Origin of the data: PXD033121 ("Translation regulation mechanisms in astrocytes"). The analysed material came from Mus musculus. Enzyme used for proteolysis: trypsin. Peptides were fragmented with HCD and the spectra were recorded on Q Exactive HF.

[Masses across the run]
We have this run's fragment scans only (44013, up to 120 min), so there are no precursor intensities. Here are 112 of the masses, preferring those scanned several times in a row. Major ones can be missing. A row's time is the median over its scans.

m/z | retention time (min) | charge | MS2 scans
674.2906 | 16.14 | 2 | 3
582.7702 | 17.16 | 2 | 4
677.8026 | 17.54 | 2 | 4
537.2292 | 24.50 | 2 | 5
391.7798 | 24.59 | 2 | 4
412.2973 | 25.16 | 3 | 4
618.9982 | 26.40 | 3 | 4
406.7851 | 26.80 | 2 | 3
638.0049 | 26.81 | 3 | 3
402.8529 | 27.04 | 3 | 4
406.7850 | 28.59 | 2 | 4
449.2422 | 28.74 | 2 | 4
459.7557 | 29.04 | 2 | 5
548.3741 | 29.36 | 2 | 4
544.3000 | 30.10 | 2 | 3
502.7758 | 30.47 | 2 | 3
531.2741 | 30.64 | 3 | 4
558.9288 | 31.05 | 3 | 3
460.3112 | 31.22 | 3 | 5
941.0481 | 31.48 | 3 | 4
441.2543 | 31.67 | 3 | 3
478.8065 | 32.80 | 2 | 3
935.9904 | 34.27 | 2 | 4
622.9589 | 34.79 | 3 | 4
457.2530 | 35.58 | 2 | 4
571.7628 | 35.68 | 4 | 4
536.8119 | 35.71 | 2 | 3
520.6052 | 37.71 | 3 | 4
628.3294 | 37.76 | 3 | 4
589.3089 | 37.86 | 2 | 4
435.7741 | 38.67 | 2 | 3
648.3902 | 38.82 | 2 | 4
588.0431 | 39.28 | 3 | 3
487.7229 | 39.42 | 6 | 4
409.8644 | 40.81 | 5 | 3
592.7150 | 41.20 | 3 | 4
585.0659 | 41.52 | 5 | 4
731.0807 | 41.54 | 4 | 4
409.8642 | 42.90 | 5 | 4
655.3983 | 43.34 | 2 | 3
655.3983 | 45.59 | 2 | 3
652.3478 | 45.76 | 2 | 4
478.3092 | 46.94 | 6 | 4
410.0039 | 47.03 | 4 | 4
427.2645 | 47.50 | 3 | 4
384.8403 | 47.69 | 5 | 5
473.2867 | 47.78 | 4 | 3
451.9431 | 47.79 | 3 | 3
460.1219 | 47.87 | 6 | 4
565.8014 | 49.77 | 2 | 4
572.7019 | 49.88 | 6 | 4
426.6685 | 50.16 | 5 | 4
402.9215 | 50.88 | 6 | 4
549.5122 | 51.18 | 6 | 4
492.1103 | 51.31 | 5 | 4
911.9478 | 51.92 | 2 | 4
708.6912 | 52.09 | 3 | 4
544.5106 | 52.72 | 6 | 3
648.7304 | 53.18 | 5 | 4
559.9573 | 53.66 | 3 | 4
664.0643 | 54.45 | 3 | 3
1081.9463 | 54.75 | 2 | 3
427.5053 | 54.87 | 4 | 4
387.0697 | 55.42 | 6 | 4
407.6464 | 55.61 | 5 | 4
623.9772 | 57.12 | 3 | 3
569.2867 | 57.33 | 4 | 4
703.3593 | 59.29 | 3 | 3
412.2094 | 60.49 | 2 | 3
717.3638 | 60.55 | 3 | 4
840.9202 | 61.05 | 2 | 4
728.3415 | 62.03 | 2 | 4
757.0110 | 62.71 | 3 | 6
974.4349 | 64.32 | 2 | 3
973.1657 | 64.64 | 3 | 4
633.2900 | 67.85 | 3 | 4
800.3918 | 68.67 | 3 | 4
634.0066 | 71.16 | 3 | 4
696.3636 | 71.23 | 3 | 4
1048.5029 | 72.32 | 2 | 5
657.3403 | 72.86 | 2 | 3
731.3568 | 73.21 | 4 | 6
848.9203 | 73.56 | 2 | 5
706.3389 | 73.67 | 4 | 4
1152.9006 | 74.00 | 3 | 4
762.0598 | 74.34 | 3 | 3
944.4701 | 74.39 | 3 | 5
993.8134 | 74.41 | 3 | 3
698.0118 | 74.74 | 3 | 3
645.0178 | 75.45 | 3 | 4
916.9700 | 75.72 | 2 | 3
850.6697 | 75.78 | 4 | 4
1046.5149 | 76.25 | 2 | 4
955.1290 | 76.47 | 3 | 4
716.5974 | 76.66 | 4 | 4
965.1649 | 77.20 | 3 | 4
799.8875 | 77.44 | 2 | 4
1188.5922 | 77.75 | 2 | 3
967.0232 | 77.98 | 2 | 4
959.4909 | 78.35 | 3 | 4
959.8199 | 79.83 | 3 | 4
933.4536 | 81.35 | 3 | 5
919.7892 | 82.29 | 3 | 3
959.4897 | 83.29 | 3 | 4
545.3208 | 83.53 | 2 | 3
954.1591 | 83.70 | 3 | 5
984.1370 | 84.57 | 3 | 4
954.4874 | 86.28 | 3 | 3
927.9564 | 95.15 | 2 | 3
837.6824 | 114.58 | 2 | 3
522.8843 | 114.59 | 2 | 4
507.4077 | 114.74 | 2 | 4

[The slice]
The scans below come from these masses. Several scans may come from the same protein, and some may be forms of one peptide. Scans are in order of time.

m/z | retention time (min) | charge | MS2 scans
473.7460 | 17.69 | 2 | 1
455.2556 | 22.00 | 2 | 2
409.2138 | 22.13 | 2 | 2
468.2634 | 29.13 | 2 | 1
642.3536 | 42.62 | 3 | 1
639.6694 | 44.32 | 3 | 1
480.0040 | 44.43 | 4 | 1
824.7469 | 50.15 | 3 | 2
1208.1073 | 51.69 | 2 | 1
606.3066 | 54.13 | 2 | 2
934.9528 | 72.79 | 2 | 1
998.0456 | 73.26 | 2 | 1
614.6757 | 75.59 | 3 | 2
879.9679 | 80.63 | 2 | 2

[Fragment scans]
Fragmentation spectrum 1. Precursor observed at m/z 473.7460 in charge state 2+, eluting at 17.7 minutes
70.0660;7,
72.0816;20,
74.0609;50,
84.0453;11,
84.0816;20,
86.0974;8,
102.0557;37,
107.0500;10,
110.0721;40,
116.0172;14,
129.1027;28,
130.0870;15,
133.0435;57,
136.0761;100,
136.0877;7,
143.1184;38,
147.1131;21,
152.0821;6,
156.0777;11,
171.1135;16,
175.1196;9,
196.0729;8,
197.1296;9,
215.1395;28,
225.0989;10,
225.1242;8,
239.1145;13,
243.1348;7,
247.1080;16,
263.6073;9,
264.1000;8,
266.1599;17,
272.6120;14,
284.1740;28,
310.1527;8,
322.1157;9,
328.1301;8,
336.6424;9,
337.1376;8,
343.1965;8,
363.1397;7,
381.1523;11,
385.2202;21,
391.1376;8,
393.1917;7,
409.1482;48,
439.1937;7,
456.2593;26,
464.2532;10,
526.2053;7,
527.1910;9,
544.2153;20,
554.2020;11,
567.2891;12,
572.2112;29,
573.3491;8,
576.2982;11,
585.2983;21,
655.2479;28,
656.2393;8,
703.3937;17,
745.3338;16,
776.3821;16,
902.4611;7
Fragment annotation: immonium V at 72.0816, immonium E-H2O at 84.0453, immonium K-NH3 at 84.0816, immonium E at 102.0557, y1-H2O at 129.1027, y1-NH3 at 130.0870, a2 at 143.1184, y1 at 147.1131, b2 at 171.1135, y6 at 576.2982, y8 at 776.3821
What it could be:
1) AVAEAAEASK: about even
Protein: Cytoplasmic 60S subunit biogenesis factor ZNF622 (Znf622, Q91VY9), if the peptide is right

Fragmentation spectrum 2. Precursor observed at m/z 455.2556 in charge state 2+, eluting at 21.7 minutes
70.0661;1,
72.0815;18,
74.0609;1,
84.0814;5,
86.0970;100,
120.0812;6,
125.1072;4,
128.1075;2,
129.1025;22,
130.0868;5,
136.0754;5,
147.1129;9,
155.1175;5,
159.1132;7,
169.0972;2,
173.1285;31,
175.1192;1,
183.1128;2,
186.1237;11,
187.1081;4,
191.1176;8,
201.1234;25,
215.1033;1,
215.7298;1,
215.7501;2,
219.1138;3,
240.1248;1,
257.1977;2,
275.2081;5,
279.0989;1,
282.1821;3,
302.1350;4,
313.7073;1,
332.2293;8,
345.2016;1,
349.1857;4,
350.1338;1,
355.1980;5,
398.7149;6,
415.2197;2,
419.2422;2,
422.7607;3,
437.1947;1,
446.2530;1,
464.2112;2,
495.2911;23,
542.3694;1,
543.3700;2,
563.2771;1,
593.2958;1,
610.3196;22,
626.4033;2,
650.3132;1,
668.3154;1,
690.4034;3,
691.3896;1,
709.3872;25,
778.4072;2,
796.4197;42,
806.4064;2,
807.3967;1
Fragment annotation: immonium V at 72.0815, immonium K-NH3 at 84.0814, immonium L/I at 86.0970, y1-H2O at 129.1025, y1-NH3 at 130.0868, immonium Y at 136.0754, y1 at 147.1129, internal SV-CO at 159.1132, internal SV-H2O at 169.0972, a2 at 173.1285, b2-H2O at 183.1128, internal GK at 186.1237, internal SV at 187.1081, b2 at 201.1234, internal VD at 215.1033, y2-H2O at 257.1977, y2 at 275.2081, internal DY at 279.0989, b3-H2O at 282.1821, internal SVD at 302.1350, y3 at 332.2293, internal YGK at 349.1857, y6++ at 355.1980, y7++ at 398.7149, b4 at 415.2197, precursor-H2O++ at 446.2530, internal DYGK at 464.2112, y4 at 495.2911, y5-NH3 at 593.2958, y5 at 610.3196, y6 at 709.3872, y7-H2O at 778.4072, y7 at 796.4197
What it could be:
1) LSVDYGKK: almost certain
Protein: Tubulin alpha-1A chain (Tuba1a, P68369) (or a close relative)

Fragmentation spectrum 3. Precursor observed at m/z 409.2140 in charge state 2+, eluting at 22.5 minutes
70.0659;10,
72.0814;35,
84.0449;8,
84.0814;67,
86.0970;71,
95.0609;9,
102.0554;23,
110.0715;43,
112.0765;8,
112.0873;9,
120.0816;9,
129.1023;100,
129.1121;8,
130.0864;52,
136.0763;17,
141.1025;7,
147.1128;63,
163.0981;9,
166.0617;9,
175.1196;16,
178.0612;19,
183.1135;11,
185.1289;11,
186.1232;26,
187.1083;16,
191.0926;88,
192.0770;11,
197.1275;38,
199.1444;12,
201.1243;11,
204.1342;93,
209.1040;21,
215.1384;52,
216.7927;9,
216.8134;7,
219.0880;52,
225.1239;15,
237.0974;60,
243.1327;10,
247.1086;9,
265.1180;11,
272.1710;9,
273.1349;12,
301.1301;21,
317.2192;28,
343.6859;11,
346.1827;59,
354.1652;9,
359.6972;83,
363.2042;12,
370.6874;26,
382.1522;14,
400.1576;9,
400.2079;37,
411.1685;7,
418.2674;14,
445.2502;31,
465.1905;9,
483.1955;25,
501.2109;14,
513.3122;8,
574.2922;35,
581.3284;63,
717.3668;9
Fragment annotation: immonium K-NH3 at 84.0814, immonium L/I at 86.0970, immonium H at 110.0715, y1-H2O at 129.1023, y1-NH3 at 130.0864, immonium Y at 136.0763, y1 at 147.1128, y2-H2O at 186.1232, y2-NH3 at 187.1083, internal TI-H2O at 197.1275, y4-NH3++ at 201.1243, y2 at 204.1342, a2 at 209.1040, internal TI at 215.1384, b2-H2O at 219.0880, b2 at 237.0974, internal YT-H2O at 247.1086, internal YT at 265.1180, internal HY-CO at 273.1349, internal HY at 301.1301, y3 at 317.2192, y6++ at 359.6972, b3-H2O at 382.1522, b3 at 400.1576, precursor-H2O++ at 400.2079, y4 at 418.2674, b4-H2O at 483.1955, b4 at 501.2109, y5 at 581.3284
What it could be:
1) (ac)-GHYTIGK: highly likely
Protein: Tubulin alpha-1A chain (Tuba1a, P68369) (or a close relative)

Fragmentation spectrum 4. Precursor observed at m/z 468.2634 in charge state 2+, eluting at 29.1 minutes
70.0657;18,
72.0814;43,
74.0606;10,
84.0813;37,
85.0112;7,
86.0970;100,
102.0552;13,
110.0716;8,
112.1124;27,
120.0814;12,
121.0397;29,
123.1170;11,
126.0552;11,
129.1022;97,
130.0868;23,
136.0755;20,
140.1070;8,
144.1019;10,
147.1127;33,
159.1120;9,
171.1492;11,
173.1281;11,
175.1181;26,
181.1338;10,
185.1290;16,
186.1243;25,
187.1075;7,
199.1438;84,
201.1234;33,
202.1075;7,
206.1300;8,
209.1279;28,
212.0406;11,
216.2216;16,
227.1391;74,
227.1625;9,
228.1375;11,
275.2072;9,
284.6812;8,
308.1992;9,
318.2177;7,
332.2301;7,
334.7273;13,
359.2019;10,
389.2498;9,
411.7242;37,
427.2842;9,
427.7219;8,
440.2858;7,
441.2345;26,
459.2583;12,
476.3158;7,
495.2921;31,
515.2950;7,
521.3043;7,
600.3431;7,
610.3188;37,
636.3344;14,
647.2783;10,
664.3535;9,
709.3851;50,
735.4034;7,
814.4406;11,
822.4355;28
Fragment annotation: no assignments
What it could be: unidentified

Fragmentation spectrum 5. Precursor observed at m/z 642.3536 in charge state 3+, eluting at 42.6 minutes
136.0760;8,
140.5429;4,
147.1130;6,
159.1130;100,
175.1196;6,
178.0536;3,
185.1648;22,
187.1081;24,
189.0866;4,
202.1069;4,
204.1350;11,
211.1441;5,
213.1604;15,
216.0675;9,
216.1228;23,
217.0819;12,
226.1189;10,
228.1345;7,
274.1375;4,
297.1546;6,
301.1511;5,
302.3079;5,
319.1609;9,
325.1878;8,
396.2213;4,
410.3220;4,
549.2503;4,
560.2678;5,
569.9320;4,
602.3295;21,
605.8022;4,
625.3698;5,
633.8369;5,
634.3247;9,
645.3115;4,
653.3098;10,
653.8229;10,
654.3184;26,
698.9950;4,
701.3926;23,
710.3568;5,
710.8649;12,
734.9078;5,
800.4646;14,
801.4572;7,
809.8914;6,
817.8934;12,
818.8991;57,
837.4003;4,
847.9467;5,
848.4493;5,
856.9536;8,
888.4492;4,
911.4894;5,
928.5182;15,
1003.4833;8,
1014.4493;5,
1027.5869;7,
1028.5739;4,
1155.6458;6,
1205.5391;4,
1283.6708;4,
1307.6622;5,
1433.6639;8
Fragment annotation: y1 at 175.1196, a2 at 185.1648, b2 at 213.1604, internal DGK at 301.1511, y5 at 602.3295, y11-NH3++ at 633.8369, y6 at 701.3926, y13++ at 734.9078, y7 at 800.4646, y15-H2O++ at 847.9467, y15-NH3++ at 848.4493, y15++ at 856.9536, y8-NH3 at 911.4894, y8 at 928.5182, y9 at 1027.5869, y10 at 1155.6458
What it could be:
1) VLEDGKQQVQVVGLQER: almost certain
Protein: Kinesin-like protein KIF2A (Kif2a, P28740)

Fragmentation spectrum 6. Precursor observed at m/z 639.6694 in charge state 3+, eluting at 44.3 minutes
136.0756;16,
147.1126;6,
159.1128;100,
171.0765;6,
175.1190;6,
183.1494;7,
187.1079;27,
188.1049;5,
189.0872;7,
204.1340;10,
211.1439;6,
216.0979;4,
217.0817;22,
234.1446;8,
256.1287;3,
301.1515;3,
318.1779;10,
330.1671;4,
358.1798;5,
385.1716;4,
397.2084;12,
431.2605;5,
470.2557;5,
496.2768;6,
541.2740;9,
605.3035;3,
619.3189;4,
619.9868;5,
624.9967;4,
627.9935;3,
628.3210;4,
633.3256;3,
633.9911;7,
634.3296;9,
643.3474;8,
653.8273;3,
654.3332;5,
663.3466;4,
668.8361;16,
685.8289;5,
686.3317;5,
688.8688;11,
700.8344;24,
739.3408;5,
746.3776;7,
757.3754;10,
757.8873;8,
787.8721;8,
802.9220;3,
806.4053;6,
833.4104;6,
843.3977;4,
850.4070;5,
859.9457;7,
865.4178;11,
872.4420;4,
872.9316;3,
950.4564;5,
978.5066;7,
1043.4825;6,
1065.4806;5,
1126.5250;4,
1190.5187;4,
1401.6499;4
Fragment annotation: immonium Y at 136.0756, y1 at 175.1190, b7++ at 470.2557, b4 at 541.2740, precursor-NH3+++ at 633.9911, precursor-NH3+++ iso1 at 634.3296, y11++ at 688.8688, y12++ at 746.3776, y13++ at 802.9220, b13-NH3++ at 806.4053, y14++ at 859.9457, y8 at 978.5066
What it could be:
1) (ac)-RNLDIERPTYTNLNR: less likely
Protein: Tubulin alpha-1A chain (Tuba1a, P68369) (or a close relative), if the peptide is right

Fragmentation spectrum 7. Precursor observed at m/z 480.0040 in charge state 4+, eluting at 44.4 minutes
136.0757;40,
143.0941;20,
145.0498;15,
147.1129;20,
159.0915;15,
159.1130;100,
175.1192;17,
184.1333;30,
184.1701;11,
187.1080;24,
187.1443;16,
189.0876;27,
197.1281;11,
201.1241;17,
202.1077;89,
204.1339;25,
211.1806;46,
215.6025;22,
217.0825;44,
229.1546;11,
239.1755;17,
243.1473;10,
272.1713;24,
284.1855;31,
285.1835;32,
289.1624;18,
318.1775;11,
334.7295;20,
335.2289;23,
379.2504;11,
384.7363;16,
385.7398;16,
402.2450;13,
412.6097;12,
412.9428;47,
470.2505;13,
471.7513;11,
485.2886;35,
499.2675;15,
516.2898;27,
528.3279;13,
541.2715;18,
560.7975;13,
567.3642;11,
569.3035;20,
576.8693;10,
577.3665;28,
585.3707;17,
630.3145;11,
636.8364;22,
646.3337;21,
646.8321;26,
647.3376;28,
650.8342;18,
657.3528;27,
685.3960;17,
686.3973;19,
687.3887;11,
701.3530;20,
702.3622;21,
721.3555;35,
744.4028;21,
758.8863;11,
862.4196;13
Fragment annotation: immonium Y at 136.0757, y1 at 175.1192, y2 at 289.1624, y3 at 402.2450, b7++ at 470.2505, y4-NH3 at 499.2675, y4 at 516.2898, b4 at 541.2715, b9-NH3++ at 560.7975, b9++ at 569.3035, b10++ at 650.8342, b11++ at 701.3530
What it could be:
1) (ac)-RNLDIERPTYTNLNR: more likely than not
Protein: Tubulin alpha-1A chain (Tuba1a, P68369) (or a close relative), if the peptide is right

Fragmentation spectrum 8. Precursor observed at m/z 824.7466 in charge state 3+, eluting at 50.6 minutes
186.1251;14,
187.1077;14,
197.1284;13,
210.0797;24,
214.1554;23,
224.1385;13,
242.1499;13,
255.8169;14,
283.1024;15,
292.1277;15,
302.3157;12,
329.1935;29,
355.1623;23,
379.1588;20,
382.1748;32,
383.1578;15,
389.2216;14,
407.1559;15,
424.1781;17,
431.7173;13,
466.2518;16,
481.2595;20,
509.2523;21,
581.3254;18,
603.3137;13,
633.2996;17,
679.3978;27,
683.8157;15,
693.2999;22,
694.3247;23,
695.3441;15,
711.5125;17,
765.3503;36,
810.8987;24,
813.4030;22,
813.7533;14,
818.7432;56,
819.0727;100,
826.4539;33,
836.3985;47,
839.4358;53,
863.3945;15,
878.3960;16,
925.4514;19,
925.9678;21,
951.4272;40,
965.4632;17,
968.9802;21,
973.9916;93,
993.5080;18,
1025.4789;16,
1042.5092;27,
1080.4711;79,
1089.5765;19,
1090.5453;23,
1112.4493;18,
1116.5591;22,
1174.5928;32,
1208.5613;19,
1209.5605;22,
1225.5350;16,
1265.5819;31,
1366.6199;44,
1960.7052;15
Fragment annotation: no assignments
What it could be: unknown

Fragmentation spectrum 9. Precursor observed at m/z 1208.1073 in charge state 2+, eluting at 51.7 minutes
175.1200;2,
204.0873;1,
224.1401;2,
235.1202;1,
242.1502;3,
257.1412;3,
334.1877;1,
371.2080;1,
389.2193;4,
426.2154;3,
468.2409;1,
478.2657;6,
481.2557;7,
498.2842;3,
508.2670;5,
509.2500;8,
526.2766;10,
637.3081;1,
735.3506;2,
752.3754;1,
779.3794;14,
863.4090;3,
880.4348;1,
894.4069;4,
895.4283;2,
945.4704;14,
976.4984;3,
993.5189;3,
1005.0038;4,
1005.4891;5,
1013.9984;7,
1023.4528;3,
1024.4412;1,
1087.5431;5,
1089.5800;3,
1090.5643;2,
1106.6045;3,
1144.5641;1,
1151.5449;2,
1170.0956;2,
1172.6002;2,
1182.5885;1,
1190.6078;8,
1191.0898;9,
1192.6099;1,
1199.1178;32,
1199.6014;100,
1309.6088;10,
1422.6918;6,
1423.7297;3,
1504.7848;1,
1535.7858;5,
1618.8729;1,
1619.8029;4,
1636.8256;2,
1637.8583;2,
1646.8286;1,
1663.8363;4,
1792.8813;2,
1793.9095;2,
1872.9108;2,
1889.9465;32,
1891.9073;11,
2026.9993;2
Fragment annotation: y1 at 175.1200, b2-H2O at 224.1401, internal HP at 235.1202, b2 at 242.1502, b3-H2O at 371.2080, b3 at 389.2193, a4 at 498.2842, b4-H2O at 508.2670, b4-NH3 at 509.2500, b4 at 526.2766, y5 at 637.3081, b6-NH3 at 735.3506, b6 at 752.3754, y7 at 779.3794, b7-NH3 at 863.4090, b7 at 880.4348, y8 at 894.4069, y17++ at 945.4704, b8-NH3 at 976.4984, b8 at 993.5189, y18-H2O++ at 1005.0038, y18-NH3++ at 1005.4891, y18++ at 1013.9984, y9 at 1023.4528, y19++ at 1087.5431, b9-NH3 at 1089.5800, b9 at 1106.6045, y10 at 1151.5449, b10-NH3 at 1190.6078, precursor-H2O++ at 1199.1178, precursor-NH3++ at 1199.6014, y12 at 1309.6088, y13 at 1422.6918, b13-NH3 at 1504.7848, y14 at 1535.7858, b14-NH3 at 1619.8029, b14 at 1636.8256, y15-NH3 at 1646.8286, y15 at 1663.8363, y16 at 1792.8813, y17-NH3 at 1872.9108, y17 at 1889.9465, y18 at 2026.9993
What it could be:
1) QLFHPEQLITGKEDAANNYAR: almost certain
Protein: Tubulin alpha-1A chain (Tuba1a, P68369) (or a close relative)

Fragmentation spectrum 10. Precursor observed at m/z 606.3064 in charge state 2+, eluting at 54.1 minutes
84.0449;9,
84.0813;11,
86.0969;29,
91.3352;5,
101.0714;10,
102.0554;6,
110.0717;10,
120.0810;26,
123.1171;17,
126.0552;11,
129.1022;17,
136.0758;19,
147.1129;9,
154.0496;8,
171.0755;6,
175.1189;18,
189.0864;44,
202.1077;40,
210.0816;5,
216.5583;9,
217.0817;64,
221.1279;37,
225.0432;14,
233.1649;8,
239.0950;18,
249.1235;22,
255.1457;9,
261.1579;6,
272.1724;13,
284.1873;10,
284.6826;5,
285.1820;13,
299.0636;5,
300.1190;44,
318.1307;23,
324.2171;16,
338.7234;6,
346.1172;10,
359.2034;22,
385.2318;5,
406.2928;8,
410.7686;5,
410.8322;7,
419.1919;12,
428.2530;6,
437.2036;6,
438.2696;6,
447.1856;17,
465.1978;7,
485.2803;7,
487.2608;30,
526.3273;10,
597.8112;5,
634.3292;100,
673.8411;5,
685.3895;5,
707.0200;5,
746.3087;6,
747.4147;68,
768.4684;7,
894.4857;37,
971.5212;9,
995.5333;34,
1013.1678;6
Fragment annotation: immonium E-H2O at 84.0449, immonium L/I at 86.0969, immonium Q at 101.0714, immonium E at 102.0554, immonium F at 120.0810, y1 at 175.1189, a2 at 189.0864, b2 at 217.0817, internal TF-CO at 221.1279, internal FI-CO at 233.1649, internal TF at 249.1235, y2-NH3 at 255.1457, internal FI at 261.1579, y2 at 272.1724, b3-H2O at 300.1190, b3 at 318.1307, y3 at 359.2034, a4 at 437.2036, b4-H2O at 447.1856, b4 at 465.1978, y4 at 487.2608, y5 at 634.3292, y6 at 747.4147, y7 at 894.4857, y8 at 995.5333
What it could be:
1) SETFIFQSPR: almost certain
Protein: AP complex subunit sigma (Ap3s1, A0A286YDU3)

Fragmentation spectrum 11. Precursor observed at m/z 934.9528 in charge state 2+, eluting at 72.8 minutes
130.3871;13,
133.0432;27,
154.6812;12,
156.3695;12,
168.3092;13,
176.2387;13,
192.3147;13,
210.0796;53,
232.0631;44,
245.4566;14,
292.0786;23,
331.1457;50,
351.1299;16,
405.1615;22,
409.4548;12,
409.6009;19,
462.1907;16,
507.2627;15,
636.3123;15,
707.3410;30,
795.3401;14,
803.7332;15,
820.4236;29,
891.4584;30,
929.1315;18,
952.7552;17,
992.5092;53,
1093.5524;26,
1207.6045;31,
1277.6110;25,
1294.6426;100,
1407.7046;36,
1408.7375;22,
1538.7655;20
Fragment annotation: immonium C(cam) at 133.0432, internal C(cam)M at 292.0786, b3 at 331.1457, internal C(cam)ML at 405.1615, b4 at 462.1907, y4 at 507.2627, y5 at 636.3123, y6 at 707.3410, y7 at 820.4236, y8 at 891.4584, y9 at 992.5092, y10 at 1093.5524, y11 at 1207.6045, y12-NH3 at 1277.6110, y12 at 1294.6426, y13 at 1407.7046, y14 at 1538.7655
What it could be:
1) AVC(cam)MLSNTTAIAEAW(kyn)AR: highly likely
Protein: Tubulin alpha-1A chain (Tuba1a, P68369) (or a close relative)

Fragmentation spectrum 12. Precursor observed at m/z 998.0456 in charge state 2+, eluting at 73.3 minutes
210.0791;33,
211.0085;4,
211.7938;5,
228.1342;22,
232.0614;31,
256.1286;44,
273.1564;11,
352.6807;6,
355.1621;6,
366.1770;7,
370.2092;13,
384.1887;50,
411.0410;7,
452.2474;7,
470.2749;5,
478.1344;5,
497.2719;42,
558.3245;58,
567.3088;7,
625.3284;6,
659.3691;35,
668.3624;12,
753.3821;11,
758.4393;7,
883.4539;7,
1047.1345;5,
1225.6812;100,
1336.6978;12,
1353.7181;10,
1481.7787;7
Fragment annotation: a2 at 228.1342, b2 at 256.1286, b3-H2O at 366.1770, internal QLQ at 370.2092, b3 at 384.1887, b4 at 497.2719, y6 at 558.3245, b5 at 625.3284, b6 at 753.3821, y13-NH3 at 1225.6812, y15-NH3 at 1481.7787
What it could be:
1) (fo)-QVQLQQSGAELVKPGASVK: about even
Protein: Immunoglobulin heavy variable 1-47 (Ighv1-47, A0A0A6YY41), if the peptide is right

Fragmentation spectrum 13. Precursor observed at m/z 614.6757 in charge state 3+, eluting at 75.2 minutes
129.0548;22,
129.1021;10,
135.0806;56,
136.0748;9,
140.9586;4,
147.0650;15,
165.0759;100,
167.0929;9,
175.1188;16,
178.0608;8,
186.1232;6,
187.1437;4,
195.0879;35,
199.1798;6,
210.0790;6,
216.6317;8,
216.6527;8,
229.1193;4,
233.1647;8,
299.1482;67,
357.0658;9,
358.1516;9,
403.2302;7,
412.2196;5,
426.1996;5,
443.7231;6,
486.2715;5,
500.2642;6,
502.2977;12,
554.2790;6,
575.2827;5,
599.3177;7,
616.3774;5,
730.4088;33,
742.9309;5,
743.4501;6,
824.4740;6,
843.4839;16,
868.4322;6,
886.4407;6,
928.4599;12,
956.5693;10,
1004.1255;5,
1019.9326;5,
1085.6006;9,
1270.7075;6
Fragment annotation: immonium Y at 136.0748, a2 at 167.0929, y1 at 175.1188, b2 at 195.0879, b3 at 358.1516, y3 at 403.2302, b8++ at 443.7231, b9++ at 500.2642, y4 at 502.2977, b5-H2O at 554.2790, y6 at 730.4088, y13++ at 742.9309, y14++ at 824.4740, y7 at 843.4839, b8-H2O at 868.4322, b8 at 886.4407, y8 at 956.5693, y9 at 1085.6006
What it could be:
1) GHYTIGKEIIDLVLDR: almost certain
Protein: Tubulin alpha-1A chain (Tuba1a, P68369) (or a close relative)

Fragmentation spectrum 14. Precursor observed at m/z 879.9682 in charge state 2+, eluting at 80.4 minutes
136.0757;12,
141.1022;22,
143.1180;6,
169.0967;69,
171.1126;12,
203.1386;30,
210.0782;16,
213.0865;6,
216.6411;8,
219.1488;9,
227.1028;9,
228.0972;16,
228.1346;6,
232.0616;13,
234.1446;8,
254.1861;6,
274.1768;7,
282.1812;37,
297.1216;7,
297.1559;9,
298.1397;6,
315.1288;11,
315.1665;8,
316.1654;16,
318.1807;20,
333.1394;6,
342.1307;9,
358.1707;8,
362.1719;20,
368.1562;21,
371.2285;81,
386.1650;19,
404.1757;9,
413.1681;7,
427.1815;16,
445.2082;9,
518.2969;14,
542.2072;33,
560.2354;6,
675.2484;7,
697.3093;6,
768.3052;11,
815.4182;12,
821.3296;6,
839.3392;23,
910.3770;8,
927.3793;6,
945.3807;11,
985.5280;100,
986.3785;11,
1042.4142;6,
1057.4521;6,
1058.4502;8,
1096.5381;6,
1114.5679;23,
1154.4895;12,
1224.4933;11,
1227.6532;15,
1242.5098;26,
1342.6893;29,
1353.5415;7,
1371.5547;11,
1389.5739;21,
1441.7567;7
Fragment annotation: a2 at 143.1180, b2 at 171.1126, b3 at 318.1807, internal FVD at 362.1719, y8 at 985.5280, y9 at 1114.5679, y10 at 1227.6532, y11 at 1342.6893, y12 at 1441.7567
What it could be:
1) AVFVDLEPTVID(cam)EVR: less likely
2) AVFVDLEPTVIDE(cam)VR: less likely
Protein: Tubulin alpha-1A chain (Tuba1a, P68369) (or a close relative), if the peptide is right

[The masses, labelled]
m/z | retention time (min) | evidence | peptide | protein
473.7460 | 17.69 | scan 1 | AVAEAAEASK (only a guess) | Znf622, if the peptide is right
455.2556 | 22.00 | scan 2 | LSVDYGKK | Tuba1a (or a close relative)
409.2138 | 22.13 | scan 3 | (ac)-GHYTIGK | Tuba1a (or a close relative)
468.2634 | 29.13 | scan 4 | unlabelled | -
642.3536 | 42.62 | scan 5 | VLEDGKQQVQVVGLQER | Kif2a
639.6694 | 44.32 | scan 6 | (ac)-RNLDIERPTYTNLNR (only a guess) | Tuba1a (or a close relative), if the peptide is right
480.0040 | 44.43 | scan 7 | (ac)-RNLDIERPTYTNLNR (uncertain) | Tuba1a (or a close relative), if the peptide is right
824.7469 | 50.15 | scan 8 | unlabelled | -
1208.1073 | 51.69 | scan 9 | QLFHPEQLITGKEDAANNYAR | Tuba1a (or a close relative)
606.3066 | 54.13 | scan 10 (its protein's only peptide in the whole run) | SETFIFQSPR | Ap3s1 (rests on one peptide)
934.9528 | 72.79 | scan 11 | AVC(cam)MLSNTTAIAEAW(kyn)AR | Tuba1a (or a close relative)
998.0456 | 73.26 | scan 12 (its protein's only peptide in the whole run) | (fo)-QVQLQQSGAELVKPGASVK (only a guess) | Ighv1-47, if the peptide is right (rests on one peptide)
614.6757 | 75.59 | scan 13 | GHYTIGKEIIDLVLDR | Tuba1a (or a close relative)
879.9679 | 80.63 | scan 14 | AVFVDLEPTVID(cam)EVR (only a guess) | Tuba1a (or a close relative), if the peptide is right

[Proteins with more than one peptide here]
- Scans 2, 3, 9, 11 and 13: 5 peptides of Tubulin alpha-1A chain (Tuba1a, P68369). These scans cover residues 85-121, 157-164 and 374-390 of its 451 residues. Each could also come from a close relative. Scans 6, 7 and 14 may belong here too.